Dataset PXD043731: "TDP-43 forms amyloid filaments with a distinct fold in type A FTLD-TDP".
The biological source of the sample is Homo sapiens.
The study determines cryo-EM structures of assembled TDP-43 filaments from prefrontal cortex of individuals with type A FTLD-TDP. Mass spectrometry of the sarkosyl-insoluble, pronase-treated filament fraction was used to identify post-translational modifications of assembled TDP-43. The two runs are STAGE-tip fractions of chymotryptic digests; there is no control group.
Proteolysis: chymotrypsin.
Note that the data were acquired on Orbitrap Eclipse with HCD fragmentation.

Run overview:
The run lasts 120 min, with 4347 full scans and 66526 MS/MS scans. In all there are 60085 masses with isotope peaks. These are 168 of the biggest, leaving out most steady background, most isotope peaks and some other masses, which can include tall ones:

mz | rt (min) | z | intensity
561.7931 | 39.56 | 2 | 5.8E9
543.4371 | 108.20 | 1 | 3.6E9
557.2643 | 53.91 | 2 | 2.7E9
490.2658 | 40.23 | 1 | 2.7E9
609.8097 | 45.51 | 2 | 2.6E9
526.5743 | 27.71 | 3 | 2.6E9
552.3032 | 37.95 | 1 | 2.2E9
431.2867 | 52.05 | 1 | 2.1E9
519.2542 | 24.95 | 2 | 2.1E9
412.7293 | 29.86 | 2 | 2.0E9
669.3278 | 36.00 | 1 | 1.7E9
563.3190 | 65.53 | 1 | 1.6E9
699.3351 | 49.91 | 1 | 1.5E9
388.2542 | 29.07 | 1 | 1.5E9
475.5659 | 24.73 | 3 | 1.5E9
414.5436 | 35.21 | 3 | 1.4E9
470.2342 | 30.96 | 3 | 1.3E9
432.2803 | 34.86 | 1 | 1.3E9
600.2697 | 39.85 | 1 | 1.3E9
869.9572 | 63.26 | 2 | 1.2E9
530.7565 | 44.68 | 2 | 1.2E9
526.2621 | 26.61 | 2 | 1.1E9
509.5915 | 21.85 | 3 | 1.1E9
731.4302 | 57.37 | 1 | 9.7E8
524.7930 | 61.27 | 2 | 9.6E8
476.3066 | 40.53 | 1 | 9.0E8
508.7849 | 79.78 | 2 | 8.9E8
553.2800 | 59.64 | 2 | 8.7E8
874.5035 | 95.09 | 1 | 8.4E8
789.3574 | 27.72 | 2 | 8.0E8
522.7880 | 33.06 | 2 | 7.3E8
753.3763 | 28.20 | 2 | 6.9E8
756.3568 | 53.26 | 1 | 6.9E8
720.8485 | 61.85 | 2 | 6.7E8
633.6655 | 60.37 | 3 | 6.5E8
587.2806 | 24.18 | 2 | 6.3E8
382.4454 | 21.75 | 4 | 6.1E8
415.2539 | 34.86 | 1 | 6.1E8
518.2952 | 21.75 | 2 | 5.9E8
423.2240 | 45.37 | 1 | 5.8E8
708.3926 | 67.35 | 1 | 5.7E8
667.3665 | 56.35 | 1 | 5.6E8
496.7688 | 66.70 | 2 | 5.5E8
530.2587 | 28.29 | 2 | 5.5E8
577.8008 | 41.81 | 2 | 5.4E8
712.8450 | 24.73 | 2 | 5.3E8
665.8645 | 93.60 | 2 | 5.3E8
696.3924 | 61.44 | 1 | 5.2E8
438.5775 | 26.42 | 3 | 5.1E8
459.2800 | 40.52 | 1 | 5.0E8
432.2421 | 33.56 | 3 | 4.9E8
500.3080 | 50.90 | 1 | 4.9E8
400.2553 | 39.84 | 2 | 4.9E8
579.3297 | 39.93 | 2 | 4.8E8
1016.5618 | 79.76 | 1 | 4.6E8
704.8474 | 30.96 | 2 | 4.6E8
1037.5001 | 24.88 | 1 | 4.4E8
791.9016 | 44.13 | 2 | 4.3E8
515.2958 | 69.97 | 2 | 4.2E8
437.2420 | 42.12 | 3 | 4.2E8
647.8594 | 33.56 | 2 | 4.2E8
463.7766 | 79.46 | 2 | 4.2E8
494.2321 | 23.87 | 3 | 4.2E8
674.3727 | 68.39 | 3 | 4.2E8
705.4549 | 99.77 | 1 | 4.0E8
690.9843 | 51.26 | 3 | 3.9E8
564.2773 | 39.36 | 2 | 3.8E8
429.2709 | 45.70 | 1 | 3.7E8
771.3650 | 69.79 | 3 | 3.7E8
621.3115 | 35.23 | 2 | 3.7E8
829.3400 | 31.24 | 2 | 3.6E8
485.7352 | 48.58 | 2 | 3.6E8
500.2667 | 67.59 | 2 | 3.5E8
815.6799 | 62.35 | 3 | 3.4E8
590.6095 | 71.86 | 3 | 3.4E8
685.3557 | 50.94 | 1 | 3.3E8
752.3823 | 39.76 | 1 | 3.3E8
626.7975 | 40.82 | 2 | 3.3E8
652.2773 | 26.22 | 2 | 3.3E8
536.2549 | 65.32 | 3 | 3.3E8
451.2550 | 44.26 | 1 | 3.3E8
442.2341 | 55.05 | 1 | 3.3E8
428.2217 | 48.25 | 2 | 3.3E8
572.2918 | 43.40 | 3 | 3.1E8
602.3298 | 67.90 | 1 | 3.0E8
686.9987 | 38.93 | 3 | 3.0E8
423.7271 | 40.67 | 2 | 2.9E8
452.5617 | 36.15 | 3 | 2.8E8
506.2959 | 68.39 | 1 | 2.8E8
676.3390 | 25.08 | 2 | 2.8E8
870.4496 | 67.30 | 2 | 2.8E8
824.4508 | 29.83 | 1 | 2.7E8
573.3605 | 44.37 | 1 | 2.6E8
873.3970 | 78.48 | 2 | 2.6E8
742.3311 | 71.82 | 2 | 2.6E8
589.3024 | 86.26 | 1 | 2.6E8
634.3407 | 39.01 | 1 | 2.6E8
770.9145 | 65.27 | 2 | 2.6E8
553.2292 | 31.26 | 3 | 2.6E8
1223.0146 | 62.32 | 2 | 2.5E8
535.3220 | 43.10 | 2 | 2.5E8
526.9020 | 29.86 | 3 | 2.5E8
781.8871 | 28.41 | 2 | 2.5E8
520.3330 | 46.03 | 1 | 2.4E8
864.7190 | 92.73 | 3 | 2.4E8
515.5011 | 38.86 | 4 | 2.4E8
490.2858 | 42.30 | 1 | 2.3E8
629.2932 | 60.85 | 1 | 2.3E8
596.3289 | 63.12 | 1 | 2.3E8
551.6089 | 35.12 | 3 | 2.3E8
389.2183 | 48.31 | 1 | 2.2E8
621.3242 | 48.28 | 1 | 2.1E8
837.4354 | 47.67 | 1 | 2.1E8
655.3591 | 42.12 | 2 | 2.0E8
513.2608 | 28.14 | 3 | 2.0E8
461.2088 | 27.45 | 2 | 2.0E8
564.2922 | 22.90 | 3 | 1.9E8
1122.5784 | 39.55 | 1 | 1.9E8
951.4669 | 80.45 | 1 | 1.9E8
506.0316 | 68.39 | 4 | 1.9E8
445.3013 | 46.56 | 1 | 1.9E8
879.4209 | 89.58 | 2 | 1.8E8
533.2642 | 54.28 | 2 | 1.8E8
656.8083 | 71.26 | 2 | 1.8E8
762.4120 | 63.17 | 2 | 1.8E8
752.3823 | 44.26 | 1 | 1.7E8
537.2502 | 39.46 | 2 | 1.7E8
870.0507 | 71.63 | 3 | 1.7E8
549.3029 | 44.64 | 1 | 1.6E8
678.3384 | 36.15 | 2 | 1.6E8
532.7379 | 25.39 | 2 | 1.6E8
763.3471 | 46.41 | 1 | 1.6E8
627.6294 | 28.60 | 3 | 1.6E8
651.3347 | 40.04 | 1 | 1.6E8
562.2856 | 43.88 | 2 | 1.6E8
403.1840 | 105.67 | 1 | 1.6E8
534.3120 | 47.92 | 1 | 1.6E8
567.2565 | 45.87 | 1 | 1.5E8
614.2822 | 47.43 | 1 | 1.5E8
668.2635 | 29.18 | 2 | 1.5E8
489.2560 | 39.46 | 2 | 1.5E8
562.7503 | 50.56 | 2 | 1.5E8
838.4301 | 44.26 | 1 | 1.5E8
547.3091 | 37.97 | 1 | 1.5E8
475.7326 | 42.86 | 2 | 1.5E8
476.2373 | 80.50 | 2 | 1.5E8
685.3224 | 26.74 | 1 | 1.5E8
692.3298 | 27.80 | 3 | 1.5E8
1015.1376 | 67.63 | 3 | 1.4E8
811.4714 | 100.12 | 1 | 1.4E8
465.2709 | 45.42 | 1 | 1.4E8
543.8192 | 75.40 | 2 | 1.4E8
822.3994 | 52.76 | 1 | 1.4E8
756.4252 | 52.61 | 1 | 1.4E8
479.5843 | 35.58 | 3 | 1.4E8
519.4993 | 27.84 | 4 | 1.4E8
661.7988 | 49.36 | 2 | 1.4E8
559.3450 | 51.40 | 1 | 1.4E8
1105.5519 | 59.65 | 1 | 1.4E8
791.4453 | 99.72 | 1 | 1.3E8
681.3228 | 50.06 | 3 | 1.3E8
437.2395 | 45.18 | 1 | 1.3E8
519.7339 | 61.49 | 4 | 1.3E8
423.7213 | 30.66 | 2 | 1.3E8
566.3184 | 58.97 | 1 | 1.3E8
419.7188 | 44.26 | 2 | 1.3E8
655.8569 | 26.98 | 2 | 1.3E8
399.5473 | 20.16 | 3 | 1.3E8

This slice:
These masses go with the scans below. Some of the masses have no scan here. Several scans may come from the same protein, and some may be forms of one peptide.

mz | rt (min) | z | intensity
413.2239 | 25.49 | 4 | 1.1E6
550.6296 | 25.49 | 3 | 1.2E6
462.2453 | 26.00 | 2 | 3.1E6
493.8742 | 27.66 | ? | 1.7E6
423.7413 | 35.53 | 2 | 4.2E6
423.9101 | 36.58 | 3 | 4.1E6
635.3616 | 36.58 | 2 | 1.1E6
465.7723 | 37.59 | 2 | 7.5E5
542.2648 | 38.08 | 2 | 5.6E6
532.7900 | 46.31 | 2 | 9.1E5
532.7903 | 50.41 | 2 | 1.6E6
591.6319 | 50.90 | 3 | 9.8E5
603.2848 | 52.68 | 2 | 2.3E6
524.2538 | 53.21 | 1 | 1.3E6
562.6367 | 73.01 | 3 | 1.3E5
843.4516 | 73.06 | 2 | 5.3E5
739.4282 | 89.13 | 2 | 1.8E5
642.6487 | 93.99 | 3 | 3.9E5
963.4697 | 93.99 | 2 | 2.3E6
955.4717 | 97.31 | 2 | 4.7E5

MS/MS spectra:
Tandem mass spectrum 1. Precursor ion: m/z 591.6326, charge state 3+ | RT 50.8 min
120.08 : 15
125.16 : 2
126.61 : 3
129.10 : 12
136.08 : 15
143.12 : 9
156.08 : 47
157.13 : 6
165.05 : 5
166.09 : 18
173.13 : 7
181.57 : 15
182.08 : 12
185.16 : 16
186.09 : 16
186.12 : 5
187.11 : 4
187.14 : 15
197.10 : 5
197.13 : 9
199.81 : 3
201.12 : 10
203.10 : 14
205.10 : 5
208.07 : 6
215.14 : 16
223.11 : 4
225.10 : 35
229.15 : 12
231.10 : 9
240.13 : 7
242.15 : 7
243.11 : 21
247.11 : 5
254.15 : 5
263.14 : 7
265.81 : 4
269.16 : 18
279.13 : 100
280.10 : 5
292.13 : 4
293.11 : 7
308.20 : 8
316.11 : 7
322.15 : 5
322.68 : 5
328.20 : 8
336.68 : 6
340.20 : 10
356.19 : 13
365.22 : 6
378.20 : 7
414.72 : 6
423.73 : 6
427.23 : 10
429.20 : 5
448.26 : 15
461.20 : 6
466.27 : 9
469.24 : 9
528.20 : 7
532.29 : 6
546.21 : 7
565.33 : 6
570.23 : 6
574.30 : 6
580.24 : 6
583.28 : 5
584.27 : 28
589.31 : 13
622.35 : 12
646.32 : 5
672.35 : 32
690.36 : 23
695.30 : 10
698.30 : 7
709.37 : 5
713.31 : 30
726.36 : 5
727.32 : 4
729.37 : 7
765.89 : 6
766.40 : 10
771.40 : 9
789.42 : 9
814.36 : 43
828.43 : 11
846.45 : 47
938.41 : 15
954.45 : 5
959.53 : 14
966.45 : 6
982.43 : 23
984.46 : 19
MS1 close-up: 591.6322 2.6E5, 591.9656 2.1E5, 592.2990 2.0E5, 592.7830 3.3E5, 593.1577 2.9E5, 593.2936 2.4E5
Potential peptides:
- SHPPIGTVGLTEDEAIH | very strong, 99%
From: Glutathione reductase, mitochondrial (GSR, P00390)
Explained peaks:
y1: 156.08
y2: 269.16
y3: 340.20
y4: 469.24
y5: 584.27
y6: 713.31
y7: 814.36
y9: 984.46
b2: 225.10
b3: 322.15
b5: 532.29
b6: 589.31
b7: 690.36
b8: 789.42
b9: 846.45
b9²⁺: 423.73
b10: 959.53
y6-H2O: 695.30
y9-H2O: 966.45
y15-H2O²⁺: 765.89
b7-H2O: 672.35
b7-H2O²⁺: 336.68
b8-H2O: 771.40
b9-H2O: 828.43
b9-H2O²⁺: 414.72
a2: 197.10
internal-TV-CO: 173.13
internal-LT-CO: 187.14
internal-LT-H2O: 197.13
internal-TV: 201.12
internal-TE-CO: 203.10
internal-LT: 215.14
internal-TE: 231.10
internal-PPI: 308.20
internal-DEA: 316.11
internal-PPIGT: 466.27
internal-PPIGTV: 565.33

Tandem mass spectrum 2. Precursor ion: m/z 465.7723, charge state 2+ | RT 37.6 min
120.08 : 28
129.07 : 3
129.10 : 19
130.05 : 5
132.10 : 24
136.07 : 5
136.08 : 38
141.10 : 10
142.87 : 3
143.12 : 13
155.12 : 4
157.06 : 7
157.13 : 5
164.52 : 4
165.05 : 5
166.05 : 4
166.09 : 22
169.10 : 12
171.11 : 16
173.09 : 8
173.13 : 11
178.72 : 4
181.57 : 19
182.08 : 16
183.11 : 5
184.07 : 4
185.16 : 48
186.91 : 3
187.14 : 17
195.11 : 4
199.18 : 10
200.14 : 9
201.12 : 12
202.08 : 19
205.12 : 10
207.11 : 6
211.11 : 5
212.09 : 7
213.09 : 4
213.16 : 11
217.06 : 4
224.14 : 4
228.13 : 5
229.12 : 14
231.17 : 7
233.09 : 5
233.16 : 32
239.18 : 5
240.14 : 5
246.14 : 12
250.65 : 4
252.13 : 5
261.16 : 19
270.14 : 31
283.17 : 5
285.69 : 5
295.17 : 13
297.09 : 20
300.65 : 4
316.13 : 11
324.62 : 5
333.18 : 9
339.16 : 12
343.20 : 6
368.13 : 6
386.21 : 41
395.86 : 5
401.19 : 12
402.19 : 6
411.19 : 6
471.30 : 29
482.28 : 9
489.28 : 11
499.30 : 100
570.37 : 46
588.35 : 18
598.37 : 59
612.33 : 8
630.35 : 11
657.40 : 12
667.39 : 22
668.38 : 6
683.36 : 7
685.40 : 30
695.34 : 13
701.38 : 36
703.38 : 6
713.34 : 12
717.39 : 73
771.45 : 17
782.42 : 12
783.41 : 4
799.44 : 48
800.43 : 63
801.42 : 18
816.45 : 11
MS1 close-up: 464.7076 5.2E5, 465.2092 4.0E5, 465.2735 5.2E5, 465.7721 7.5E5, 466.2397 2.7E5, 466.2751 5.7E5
Potential peptides:
- RTQLVSNL | very strong, 99%
From: Aspartate aminotransferase, mitochondrial (GOT2, P00505)
Explained peaks:
y1: 132.10
y2: 246.14
y3: 333.18
b3: 386.21
b4: 499.30
b5: 598.37
b6: 685.40
b6²⁺: 343.20
b7: 799.44
y2-H2O: 228.13
y2-NH3: 229.12
b4-NH3: 482.28
b6-H2O: 667.39
b6-NH3: 668.38
b7-NH3: 782.42
a4: 471.30
a5: 570.37
a6: 657.40
a7: 771.45

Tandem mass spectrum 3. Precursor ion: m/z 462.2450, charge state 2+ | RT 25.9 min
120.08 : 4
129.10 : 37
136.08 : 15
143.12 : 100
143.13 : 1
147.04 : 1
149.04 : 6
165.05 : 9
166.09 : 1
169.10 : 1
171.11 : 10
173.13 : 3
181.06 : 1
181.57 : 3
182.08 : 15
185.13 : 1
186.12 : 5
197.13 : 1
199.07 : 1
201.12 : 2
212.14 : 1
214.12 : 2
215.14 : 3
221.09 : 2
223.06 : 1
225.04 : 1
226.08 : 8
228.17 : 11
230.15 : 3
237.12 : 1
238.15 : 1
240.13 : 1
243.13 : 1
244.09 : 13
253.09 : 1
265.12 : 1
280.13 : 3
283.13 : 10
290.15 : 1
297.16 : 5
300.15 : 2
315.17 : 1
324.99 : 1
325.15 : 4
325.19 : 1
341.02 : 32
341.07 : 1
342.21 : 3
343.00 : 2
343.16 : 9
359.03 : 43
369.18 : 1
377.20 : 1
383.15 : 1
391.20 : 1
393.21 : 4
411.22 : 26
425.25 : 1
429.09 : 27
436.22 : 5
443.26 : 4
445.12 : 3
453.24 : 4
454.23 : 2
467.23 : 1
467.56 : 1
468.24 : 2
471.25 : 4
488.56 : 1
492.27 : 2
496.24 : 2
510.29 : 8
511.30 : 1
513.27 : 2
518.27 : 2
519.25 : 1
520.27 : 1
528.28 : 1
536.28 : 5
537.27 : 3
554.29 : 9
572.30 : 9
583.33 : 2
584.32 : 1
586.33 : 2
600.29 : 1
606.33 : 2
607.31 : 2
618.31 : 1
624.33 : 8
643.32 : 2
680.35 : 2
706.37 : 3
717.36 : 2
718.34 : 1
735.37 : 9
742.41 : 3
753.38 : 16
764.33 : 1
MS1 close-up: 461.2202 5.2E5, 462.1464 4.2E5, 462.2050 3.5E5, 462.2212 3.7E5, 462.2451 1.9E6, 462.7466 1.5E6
Potential peptides:
- GIENVKTY | very strong, 99%
From: Glutathione reductase, mitochondrial (GSR, P00390)
Explained peaks:
y1: 182.08
y2: 283.13
y3: 411.22
y4: 510.29
y5: 624.33
y6: 753.38
y6²⁺: 377.20
b2: 171.11
b3: 300.15
b5: 513.27
b7: 742.41
y2-H2O: 265.12
y3-H2O: 393.21
y4-H2O: 492.27
y5-H2O: 606.33
y5-NH3: 607.31
y6-H2O: 735.37
b5-NH3: 496.24
a2: 143.12
precursor-H2O²⁺: 453.24
internal-NV-CO: 186.12
internal-KT-H2O: 212.14
internal-NV: 214.12
internal-IE-CO: 215.14
internal-EN-H2O: 226.08
internal-VK: 228.17
internal-KT: 230.15
internal-IE: 243.13
internal-EN: 244.09
internal-ENV-H2O: 325.15
internal-NVK: 342.21
internal-ENV: 343.16
internal-NVKT: 443.26
internal-ENVK: 471.25
imm(Y): 136.08

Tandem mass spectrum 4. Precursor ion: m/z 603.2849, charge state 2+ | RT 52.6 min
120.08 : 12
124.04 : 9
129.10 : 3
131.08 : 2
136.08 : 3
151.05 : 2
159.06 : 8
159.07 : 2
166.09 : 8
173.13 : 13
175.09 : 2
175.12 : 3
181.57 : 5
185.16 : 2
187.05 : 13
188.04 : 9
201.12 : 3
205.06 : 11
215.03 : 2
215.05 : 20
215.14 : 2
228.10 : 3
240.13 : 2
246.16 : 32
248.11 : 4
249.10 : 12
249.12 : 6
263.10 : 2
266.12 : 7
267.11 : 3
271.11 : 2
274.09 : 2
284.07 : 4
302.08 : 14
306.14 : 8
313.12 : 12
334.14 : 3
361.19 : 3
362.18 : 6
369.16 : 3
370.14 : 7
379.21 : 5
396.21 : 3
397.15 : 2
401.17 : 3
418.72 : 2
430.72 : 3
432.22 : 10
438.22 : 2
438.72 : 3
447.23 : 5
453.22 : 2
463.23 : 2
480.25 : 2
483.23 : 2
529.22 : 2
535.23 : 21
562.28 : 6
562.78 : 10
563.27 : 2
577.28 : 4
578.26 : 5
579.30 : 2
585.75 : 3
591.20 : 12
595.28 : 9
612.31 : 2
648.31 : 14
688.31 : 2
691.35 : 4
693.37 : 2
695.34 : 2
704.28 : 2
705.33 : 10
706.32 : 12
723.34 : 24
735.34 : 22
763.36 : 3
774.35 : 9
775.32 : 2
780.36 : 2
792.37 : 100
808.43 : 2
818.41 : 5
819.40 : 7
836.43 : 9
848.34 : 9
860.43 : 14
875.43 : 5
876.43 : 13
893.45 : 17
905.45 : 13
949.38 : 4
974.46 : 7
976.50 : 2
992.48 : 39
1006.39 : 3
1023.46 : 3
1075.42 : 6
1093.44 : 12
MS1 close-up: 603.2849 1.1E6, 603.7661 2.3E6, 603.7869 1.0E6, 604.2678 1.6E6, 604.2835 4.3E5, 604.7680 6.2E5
Potential peptides:
- QHITDQIGM[Oxidation]F | very strong, 99%
From: Aspartate aminotransferase, mitochondrial (GOT2, P00505)
Explained peaks:
y1: 166.09
y2: 313.12
y3: 370.14
y4: 483.23
b2: 266.12
b3: 379.21
b4: 480.25
b5: 595.28
b6: 723.34
b7: 836.43
b7²⁺: 418.72
b8: 893.45
b8²⁺: 447.23
y2-CH4SO: 249.12
y3-CH4SO: 306.14
y7-CH4SO: 763.36
b2-H2O: 248.11
b2-NH3: 249.10
b4-NH3: 463.23
b5-NH3: 578.26
b6-H2O: 705.33
b6-NH3: 706.32
b7-H2O: 818.41
b7-NH3: 819.40
b8-H2O: 875.43
b8-NH3: 876.43
b8-H2O²⁺: 438.22
b9-NH3: 1023.46
a6: 695.34
a7: 808.43
imm(F): 120.08

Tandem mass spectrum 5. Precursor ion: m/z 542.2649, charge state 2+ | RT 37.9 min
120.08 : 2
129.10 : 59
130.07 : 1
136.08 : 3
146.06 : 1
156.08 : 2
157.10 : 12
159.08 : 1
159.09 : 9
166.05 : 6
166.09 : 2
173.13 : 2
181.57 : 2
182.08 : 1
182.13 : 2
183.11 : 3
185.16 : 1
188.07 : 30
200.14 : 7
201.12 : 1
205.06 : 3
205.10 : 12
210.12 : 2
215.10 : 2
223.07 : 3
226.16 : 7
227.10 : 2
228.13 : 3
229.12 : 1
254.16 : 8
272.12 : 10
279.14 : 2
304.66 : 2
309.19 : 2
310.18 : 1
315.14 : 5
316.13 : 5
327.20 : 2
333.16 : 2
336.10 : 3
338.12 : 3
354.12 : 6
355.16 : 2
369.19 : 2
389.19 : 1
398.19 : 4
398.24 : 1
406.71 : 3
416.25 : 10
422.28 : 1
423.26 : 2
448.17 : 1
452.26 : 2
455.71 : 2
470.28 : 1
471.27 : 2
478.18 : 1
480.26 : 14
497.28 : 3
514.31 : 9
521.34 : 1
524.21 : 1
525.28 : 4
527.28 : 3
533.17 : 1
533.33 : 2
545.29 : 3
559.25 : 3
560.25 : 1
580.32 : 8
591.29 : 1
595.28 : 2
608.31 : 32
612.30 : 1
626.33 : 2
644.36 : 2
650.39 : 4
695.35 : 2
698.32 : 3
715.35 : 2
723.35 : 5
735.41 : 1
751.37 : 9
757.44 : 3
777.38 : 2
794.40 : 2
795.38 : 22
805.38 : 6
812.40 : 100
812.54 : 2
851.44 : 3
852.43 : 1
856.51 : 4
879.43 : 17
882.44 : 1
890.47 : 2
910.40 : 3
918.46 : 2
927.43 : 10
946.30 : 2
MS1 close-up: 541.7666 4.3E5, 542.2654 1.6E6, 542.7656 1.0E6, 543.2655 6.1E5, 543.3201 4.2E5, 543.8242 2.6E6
Potential peptides:
- GVDPRPEQW | very strong, 99%
From: Aspartate aminotransferase, mitochondrial (GOT2, P00505)
Explained peaks:
y1: 205.10
y2: 333.16
y4: 559.25
y5: 715.35
y6: 812.40
y6²⁺: 406.71
y7: 927.43
b2: 157.10
b3: 272.12
b5: 525.28
b7: 751.37
b8: 879.43
y2-H2O: 315.14
y2-NH3: 316.13
y5-NH3: 698.32
y6-H2O: 794.40
y6-NH3: 795.38
y6-NH3²⁺: 398.19
y7-NH3: 910.40
y7-NH3²⁺: 455.71
a2: 129.10
a5: 497.28
a8: 851.44
internal-VD: 215.10
internal-PE: 227.10
internal-PR: 254.16
internal-PEQ: 355.16
internal-DPR: 369.19
internal-PRPE: 480.26
internal-PRPEQ: 608.31
imm(W): 159.09

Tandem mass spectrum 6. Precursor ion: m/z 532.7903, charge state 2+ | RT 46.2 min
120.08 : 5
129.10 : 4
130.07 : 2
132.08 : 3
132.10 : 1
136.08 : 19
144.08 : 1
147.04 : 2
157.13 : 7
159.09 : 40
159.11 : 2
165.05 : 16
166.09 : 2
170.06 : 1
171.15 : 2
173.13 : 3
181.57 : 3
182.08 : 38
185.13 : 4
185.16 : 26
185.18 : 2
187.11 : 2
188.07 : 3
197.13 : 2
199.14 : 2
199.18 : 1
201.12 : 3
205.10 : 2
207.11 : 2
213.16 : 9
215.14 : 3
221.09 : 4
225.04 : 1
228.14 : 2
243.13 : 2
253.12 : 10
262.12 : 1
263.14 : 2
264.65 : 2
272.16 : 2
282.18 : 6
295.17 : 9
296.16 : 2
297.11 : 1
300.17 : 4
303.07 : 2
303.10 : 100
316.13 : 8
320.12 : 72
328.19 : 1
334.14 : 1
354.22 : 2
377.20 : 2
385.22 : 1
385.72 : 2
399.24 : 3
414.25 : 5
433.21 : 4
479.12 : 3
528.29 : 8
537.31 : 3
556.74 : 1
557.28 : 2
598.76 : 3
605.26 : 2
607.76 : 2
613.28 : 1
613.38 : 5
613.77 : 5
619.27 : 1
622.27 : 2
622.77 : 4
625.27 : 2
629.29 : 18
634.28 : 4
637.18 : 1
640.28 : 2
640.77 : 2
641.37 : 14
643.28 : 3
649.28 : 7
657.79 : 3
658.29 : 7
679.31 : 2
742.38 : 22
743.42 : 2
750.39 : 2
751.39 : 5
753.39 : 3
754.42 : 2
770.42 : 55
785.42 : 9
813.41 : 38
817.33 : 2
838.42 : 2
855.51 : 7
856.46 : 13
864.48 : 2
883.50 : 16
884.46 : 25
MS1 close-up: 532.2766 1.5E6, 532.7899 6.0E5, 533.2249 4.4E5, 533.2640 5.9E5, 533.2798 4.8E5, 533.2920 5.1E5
Potential peptides:
- ERKNIEIY | strong, 95%
From: Bridge-like lipid transfer protein family member 2 (BLTP2, Q14667)
Explained peaks:
y1: 182.08
y2: 295.17
b3: 414.25
b4: 528.29
b4²⁺: 264.65
b5: 641.37
b6: 770.42
b6²⁺: 385.72
b7: 883.50
b6-NH3: 753.39
b6-NH3²⁺: 377.20
a5: 613.38
a7: 855.51
imm(Y): 136.08

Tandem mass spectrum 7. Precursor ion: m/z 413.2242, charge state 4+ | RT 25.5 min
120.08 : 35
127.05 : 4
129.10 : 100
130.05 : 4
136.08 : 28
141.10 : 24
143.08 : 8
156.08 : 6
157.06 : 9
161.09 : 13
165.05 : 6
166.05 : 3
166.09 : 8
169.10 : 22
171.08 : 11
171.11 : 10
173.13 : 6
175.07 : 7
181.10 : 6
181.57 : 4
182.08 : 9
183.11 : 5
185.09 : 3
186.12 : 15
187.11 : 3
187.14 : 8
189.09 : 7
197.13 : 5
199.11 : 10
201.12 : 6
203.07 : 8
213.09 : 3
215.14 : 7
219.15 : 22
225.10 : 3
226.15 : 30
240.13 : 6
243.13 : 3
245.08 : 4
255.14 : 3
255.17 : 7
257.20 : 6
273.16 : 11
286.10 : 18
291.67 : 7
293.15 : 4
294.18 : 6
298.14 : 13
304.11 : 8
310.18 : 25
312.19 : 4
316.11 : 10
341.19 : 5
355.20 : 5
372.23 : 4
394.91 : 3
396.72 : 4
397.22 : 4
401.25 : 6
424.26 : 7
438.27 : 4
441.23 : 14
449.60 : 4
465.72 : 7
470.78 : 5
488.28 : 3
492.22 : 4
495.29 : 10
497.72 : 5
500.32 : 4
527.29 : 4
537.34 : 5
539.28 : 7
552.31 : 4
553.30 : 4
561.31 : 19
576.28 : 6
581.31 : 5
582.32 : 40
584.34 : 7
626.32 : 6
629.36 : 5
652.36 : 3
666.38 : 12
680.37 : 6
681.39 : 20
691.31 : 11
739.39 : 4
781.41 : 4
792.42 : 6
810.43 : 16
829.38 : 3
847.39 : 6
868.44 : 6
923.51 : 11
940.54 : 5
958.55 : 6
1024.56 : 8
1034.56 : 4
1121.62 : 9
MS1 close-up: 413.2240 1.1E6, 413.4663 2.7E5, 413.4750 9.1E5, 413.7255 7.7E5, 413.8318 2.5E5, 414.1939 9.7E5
Potential peptides:
- TSDPKPTIEVSGKKY | very strong, 99%
From: Glutathione reductase, mitochondrial (GSR, P00390)
Explained peaks:
y1: 182.08
y2: 310.18
y3: 438.27
y4: 495.29
y5: 582.32
y5²⁺: 291.67
y6: 681.39
y7: 810.43
y8: 923.51
y9: 1024.56
y10: 1121.62
y10²⁺: 561.31
y12³⁺: 449.60
b2: 189.09
b3: 304.11
b6: 626.32
y2-NH3: 293.15
y7-H2O: 792.42
y7-H2O²⁺: 396.72
y10-H2O²⁺: 552.31
b2-H2O: 171.08
b3-H2O: 286.10
a2: 161.09
internal-SGK-H2O: 255.14
internal-SGK: 273.16
internal-PTI-H2O: 294.18
internal-PTI: 312.19
internal-SGKK: 401.25
internal-PKPT: 424.26
internal-PTIE: 441.23
internal-PKPTI: 537.34
internal-PKPTIE: 666.38
imm(Y): 136.08
y7-H2O²⁺ M+1: 397.22

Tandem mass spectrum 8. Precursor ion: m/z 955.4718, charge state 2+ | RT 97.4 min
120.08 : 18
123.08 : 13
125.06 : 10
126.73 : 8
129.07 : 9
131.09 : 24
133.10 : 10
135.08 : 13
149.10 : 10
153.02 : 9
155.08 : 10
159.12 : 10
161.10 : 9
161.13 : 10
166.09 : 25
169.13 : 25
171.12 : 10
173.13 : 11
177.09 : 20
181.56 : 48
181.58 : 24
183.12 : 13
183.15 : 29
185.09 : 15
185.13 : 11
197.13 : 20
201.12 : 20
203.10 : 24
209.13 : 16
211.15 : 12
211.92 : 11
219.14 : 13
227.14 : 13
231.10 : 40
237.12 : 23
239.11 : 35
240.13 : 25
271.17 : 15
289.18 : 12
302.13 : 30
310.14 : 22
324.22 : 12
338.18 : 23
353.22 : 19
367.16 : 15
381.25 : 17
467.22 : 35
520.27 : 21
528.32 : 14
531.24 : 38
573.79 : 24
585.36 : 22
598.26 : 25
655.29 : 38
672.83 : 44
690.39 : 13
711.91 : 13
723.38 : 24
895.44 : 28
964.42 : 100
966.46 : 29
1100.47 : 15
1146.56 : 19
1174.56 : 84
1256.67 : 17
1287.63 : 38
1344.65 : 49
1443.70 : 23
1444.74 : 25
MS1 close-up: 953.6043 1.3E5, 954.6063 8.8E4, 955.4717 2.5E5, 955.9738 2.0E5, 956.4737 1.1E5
Potential peptides:
- THVEMGPPDPILGVTEAF | very strong, 99%
From: Aspartate aminotransferase, mitochondrial (GOT2, P00505)
Explained peaks:
y1: 166.09
y2: 237.12
b2: 239.11
b3: 338.18
b4: 467.22
b5: 598.26
b6: 655.29
b9: 964.42
b10²⁺: 531.24
b11: 1174.56
b12: 1287.63
b13: 1344.65
b13²⁺: 672.83
b14: 1443.70
a11: 1146.56
internal-TEA: 302.13
internal-PIL: 324.22
internal-GPPD: 367.16
internal-PILG: 381.25
internal-PPDPI: 520.27
imm(F): 120.08

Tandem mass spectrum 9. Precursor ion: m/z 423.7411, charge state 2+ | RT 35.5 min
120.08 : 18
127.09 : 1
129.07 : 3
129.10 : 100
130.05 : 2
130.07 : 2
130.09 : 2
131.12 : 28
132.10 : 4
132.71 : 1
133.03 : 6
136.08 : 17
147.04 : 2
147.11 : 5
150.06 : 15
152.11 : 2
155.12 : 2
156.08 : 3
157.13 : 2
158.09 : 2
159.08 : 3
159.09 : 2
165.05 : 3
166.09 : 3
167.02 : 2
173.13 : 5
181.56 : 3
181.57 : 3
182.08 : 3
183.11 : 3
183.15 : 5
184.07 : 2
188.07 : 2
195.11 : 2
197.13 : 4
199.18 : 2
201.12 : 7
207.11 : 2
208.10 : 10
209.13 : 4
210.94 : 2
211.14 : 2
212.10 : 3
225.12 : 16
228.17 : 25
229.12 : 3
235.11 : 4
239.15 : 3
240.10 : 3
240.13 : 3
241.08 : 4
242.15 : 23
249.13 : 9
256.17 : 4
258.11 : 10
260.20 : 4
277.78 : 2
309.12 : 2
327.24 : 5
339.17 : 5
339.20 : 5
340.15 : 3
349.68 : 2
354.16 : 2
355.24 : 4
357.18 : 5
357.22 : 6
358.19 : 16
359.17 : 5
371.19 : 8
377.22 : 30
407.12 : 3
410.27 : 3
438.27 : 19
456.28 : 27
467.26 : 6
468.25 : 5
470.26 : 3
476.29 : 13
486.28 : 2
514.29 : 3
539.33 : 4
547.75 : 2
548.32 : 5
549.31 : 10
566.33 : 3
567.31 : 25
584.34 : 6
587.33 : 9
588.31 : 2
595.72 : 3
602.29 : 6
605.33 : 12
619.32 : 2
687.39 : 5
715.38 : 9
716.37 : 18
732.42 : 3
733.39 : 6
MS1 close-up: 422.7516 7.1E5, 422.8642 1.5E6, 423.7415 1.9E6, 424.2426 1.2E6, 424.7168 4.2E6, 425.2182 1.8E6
Potential peptides:
- LQEVKVM | very strong, 99%
From: Aspartate aminotransferase, mitochondrial (GOT2, P00505)
Explained peaks:
y1: 150.06
y2: 249.13
y3: 377.22
y4: 476.29
y5: 605.33
y6: 733.39
b2: 242.15
b3: 371.19
b4: 470.26
y5-H2O: 587.33
y5-NH3: 588.31
y6-H2O: 715.38
y6-NH3: 716.37
y6-H2O²⁺: 358.19
b2-NH3: 225.12
b3-NH3: 354.16
internal-VKV: 327.24
internal-QEV-H2O: 339.17
internal-EVK-H2O: 339.20
internal-QEV: 357.18
internal-EVK: 357.22
internal-EVKV: 456.28

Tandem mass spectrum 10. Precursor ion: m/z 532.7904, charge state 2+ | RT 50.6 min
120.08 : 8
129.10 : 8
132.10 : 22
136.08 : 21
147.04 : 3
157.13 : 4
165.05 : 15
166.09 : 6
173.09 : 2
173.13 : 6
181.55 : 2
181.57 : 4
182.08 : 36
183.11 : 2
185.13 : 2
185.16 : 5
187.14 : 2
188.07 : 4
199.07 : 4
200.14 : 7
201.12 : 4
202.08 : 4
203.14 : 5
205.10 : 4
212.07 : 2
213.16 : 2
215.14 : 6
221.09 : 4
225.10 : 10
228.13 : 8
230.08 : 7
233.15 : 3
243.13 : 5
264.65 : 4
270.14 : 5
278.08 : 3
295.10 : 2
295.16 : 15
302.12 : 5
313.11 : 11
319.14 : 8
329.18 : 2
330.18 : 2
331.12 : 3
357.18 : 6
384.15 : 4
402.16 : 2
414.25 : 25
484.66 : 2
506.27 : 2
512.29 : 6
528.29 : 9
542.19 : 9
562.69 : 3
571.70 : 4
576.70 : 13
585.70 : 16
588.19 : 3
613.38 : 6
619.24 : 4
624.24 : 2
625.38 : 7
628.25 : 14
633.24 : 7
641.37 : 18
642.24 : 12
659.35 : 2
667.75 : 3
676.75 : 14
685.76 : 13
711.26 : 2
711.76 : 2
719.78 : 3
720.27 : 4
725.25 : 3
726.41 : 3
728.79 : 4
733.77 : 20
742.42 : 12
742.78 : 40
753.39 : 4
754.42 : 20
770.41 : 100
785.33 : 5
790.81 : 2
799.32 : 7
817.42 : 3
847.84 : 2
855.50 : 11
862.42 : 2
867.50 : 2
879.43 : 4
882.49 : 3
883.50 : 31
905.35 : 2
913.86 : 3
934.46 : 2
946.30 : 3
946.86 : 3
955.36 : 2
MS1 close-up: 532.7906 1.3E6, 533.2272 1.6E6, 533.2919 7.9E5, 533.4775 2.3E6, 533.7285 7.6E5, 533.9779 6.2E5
The same precursor as scan 6, but 4 min later. Shared peaks include that scan's b3, b4, b4²⁺, b5, b6, b7, y1 and y2.
Potential peptides:
- ERKNIEIY | strong, 95%
From: Bridge-like lipid transfer protein family member 2 (BLTP2, Q14667)
Explained peaks:
y1: 182.08
y2: 295.16
b3: 414.25
b4: 528.29
b4²⁺: 264.65
b5: 641.37
b6: 770.41
b7: 883.50
b6-NH3: 753.39
a5: 613.38
a6: 742.42
a7: 855.50
internal-NIE: 357.18
imm(Y): 136.08

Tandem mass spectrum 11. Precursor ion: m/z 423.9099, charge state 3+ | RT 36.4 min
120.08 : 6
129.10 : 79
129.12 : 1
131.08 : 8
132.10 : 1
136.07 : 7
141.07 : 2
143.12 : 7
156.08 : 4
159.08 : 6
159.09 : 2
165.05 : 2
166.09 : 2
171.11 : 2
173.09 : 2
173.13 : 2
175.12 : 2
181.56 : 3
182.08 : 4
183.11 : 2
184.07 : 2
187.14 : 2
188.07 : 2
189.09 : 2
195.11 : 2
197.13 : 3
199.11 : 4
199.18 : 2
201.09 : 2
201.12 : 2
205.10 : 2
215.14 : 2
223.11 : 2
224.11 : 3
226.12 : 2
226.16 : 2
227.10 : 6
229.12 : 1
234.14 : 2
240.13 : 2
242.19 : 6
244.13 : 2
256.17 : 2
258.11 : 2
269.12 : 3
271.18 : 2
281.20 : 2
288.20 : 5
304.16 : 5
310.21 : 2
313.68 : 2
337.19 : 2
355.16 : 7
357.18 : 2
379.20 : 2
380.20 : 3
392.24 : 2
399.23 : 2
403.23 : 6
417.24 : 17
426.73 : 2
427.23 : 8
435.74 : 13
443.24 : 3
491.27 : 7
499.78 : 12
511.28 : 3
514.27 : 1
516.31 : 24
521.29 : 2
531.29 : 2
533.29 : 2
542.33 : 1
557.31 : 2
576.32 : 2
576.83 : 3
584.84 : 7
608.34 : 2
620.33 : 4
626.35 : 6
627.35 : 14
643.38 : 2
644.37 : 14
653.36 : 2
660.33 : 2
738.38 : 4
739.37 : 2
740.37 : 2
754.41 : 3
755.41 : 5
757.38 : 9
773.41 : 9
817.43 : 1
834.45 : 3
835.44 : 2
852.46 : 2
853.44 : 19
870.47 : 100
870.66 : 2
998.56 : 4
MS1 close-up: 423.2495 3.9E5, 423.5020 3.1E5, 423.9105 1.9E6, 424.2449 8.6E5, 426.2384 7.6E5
Potential peptides:
- TGLKPEQVERL | very strong, 99%
From: Aspartate aminotransferase, mitochondrial (GOT2, P00505)
Explained peaks:
y1: 132.10
y2: 288.20
y3: 417.24
y4: 516.31
y5: 644.37
y6: 773.41
y7: 870.47
y7²⁺: 435.74
y8: 998.56
y8²⁺: 499.78
y10²⁺: 584.84
b2: 159.08
b6: 626.35
b6²⁺: 313.68
b7: 754.41
y2-NH3: 271.18
y3-H2O: 399.23
y5-NH3: 627.35
y6-H2O: 755.41
y7-H2O: 852.46
y7-NH3: 853.44
y7-H2O²⁺: 426.73
y7-NH3²⁺: 427.23
y8-NH3²⁺: 491.27
y10-NH3²⁺: 576.32
b2-H2O: 141.07
b6-H2O: 608.34
a2: 131.08
internal-GL-CO: 143.12
internal-GL: 171.11
internal-PE-CO: 199.11
internal-VE-CO: 201.12
internal-KP: 226.16
internal-PE: 227.10
internal-VE: 229.12
internal-LK: 242.19
internal-EQ: 258.11
internal-PEQ: 355.16
internal-EQV: 357.18
internal-PEQVER: 739.37

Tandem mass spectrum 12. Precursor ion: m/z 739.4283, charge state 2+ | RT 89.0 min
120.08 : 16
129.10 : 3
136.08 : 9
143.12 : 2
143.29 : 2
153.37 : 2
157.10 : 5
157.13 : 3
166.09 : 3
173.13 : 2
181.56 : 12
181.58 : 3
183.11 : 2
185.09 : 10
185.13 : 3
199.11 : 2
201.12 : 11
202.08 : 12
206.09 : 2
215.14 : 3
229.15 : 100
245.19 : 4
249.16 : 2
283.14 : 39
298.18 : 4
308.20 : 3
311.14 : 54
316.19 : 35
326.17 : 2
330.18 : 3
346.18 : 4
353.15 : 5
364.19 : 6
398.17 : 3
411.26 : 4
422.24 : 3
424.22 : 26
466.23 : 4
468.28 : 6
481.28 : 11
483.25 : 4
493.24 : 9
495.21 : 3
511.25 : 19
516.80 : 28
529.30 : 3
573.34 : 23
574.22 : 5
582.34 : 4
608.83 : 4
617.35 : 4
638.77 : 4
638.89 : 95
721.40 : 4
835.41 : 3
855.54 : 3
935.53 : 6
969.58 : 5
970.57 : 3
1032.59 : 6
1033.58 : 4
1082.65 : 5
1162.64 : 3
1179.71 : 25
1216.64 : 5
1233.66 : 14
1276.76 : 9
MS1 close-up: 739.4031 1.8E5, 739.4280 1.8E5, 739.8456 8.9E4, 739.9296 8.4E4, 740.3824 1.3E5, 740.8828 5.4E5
Potential peptides:
- SNPPLNGARIAAAIL | very strong, 99%
From: Aspartate aminotransferase, mitochondrial (GOT2, P00505)
Explained peaks:
y2: 245.19
y9: 855.54
y10: 969.58
y11: 1082.65
y12: 1179.71
y13: 1276.76
y13²⁺: 638.89
b2: 202.08
b12: 1162.64
b13: 1233.66
b13²⁺: 617.35
b13-NH3: 1216.64
b13-NH3²⁺: 608.83
internal-PPL: 308.20
internal-NPPL: 422.24

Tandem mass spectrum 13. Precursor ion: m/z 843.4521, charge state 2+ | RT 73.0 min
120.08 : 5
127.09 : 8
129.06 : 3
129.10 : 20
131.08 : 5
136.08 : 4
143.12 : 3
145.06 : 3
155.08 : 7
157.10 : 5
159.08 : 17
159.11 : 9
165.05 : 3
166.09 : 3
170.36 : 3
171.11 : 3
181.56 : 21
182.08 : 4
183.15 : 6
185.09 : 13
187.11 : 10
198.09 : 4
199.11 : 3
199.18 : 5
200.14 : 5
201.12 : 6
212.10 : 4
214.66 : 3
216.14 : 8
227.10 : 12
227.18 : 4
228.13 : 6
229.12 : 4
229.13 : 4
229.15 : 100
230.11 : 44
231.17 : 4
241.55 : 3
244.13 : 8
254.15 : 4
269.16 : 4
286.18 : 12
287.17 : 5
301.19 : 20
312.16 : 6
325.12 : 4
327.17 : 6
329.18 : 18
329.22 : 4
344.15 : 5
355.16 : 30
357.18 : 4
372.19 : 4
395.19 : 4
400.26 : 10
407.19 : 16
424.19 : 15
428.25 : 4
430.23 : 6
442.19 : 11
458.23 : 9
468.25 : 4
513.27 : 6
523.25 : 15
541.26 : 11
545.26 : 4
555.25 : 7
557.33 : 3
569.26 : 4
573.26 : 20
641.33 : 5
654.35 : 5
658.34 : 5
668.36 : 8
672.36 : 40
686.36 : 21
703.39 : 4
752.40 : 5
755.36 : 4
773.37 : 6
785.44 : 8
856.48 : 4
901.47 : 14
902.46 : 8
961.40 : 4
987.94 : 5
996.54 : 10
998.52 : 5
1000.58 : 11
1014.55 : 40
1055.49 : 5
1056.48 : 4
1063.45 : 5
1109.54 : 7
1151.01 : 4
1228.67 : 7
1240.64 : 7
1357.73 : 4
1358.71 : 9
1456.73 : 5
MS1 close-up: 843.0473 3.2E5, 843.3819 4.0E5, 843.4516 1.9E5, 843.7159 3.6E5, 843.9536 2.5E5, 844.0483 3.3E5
Potential peptides:
- TGAVEDISKIPEQSVL | very strong, 99%
From: Aspartate aminotransferase, mitochondrial (GOT2, P00505)
Explained peaks:
y2: 231.17
y6: 672.36
y7: 785.44
y9: 1000.58
y10²⁺: 557.33
y11: 1228.67
y12: 1357.73
b2: 159.08
b3: 230.11
b4: 329.18
b5: 458.23
b6: 573.26
b8: 773.37
b9: 901.47
b10: 1014.55
b12: 1240.64
y4-H2O: 428.25
y6-H2O: 654.35
b3-H2O: 212.10
b6-H2O: 555.25
b8-H2O: 755.36
b10-H2O: 996.54
a2: 131.08
a4: 301.19
a5: 430.23
a6: 545.26
internal-GAV: 228.13
internal-ISK: 329.22
internal-VED: 344.15
internal-PEQ: 355.16
internal-GAVE: 357.18
internal-PEQS: 442.19
internal-IPEQ: 468.25
internal-PEQSV: 541.26

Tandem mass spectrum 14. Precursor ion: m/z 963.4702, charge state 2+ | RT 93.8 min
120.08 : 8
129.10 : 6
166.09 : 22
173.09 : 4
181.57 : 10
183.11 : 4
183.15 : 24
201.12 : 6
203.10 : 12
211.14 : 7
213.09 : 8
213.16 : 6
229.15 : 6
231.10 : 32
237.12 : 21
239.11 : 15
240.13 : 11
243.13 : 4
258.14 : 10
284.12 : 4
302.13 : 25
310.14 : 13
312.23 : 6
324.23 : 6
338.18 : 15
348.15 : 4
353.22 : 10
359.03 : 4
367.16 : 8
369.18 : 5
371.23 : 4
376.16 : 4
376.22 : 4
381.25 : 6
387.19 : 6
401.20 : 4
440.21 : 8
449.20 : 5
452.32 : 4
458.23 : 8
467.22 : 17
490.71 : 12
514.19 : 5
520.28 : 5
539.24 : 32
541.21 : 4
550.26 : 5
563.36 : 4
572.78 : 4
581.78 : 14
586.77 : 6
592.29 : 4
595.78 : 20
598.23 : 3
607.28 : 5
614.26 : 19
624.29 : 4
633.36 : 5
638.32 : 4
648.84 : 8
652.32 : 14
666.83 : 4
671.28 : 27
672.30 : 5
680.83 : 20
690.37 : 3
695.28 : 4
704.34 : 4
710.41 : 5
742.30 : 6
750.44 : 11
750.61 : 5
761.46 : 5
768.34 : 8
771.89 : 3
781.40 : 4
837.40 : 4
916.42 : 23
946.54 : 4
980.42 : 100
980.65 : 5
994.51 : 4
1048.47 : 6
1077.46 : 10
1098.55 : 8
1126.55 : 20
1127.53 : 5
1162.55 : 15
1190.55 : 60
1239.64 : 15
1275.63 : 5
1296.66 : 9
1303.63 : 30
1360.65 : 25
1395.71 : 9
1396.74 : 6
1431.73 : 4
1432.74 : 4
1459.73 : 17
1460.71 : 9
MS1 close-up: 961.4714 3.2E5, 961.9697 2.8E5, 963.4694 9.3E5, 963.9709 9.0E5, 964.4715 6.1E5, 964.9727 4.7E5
Relative to scan 8, this peptide measures about 16.00 Da heavier. Recurring here: that scan's b2, b3, b4, y1 and y2. Shifted by that mass, divided by the ion's charge: scan 8's b5 to 614.26, b6 to 671.28, b9 to 980.42, b10²⁺ to 539.24, b11 to 1190.55.
Potential peptides:
- THVEM[Oxidation]GPPDPILGVTEAF | very strong, 99%
From: Aspartate aminotransferase, mitochondrial (GOT2, P00505)
Explained peaks:
y1: 166.09
y2: 237.12
b2: 239.11
b3: 338.18
b4: 467.22
b5: 614.26
b6: 671.28
b7: 768.34
b9: 980.42
b9²⁺: 490.71
b10: 1077.46
b10²⁺: 539.24
b11: 1190.55
b11²⁺: 595.78
b12: 1303.63
b12²⁺: 652.32
b13: 1360.65
b13²⁺: 680.83
b14: 1459.73
y3-H2O: 348.15
y4-H2O: 449.20
y14-CH4SO: 1395.71
b5-CH4SO: 550.26
b6-CH4SO: 607.28
b7-CH4SO: 704.34
b9-CH4SO: 916.42
b11-CH4SO: 1126.55
b11-H2O²⁺: 586.77
b12-CH4SO: 1239.64
b13-CH4SO: 1296.66
b15-H2O²⁺: 771.89
a11: 1162.55
a14: 1431.73
internal-VT-H2O: 183.11
internal-PI-CO: 183.15
internal-VT: 201.12
internal-TE-CO: 203.10
internal-PI: 211.14
internal-PD: 213.09
internal-TE: 231.10
internal-GVT-H2O: 240.13
internal-GVT: 258.14
internal-TEA-H2O: 284.12
internal-TEA: 302.13
internal-PPD: 310.14
internal-PIL: 324.23
internal-GPPD: 367.16
internal-LGVT: 371.23
internal-PILG: 381.25
internal-GVTE: 387.19
internal-VTEA: 401.20
internal-PPDPI: 520.28
internal-PPDPIL: 633.36
imm(F): 120.08
a14 M+1: 1432.74

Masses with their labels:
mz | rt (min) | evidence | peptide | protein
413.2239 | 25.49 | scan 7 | TSDPKPTIEVSGKKY | GSR
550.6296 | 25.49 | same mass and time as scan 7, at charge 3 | TSDPKPTIEVSGKKY | GSR
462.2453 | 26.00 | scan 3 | GIENVKTY | GSR
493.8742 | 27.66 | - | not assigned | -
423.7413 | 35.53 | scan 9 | LQEVKVM | GOT2
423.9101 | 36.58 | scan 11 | TGLKPEQVERL | GOT2
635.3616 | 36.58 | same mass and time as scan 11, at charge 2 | TGLKPEQVERL | GOT2
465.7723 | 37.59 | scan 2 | RTQLVSNL | GOT2
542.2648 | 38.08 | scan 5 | GVDPRPEQW | GOT2
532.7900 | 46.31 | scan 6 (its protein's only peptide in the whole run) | ERKNIEIY | BLTP2 (rests on one peptide)
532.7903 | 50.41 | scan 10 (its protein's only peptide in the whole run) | ERKNIEIY | BLTP2 (rests on one peptide)
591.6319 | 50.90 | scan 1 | SHPPIGTVGLTEDEAIH | GSR
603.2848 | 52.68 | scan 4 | QHITDQIGM[Oxidation]F | GOT2
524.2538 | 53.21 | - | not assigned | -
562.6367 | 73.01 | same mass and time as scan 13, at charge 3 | TGAVEDISKIPEQSVL | GOT2
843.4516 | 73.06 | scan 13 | TGAVEDISKIPEQSVL | GOT2
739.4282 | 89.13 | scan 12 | SNPPLNGARIAAAIL | GOT2
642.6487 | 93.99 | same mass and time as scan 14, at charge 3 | THVEM[Oxidation]GPPDPILGVTEAF | GOT2
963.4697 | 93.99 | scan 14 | THVEM[Oxidation]GPPDPILGVTEAF | GOT2
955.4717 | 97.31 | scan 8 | THVEMGPPDPILGVTEAF | GOT2

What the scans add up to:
- Scans 1, 3 and 7: 3 peptides of Glutathione reductase, mitochondrial (GSR, P00390). These scans cover residues 177-191, 417-433 and 436-443 of its 522 residues.
- Scans 2, 4, 5, 8, 9, 11, 12, 13 and 14: 8 peptides of Aspartate aminotransferase, mitochondrial (GOT2, P00505). These scans cover residues 34-51, 192-207, 218-226, 317-331, 341-347, 355-362, 372-381 and 384-394 of its 430 residues.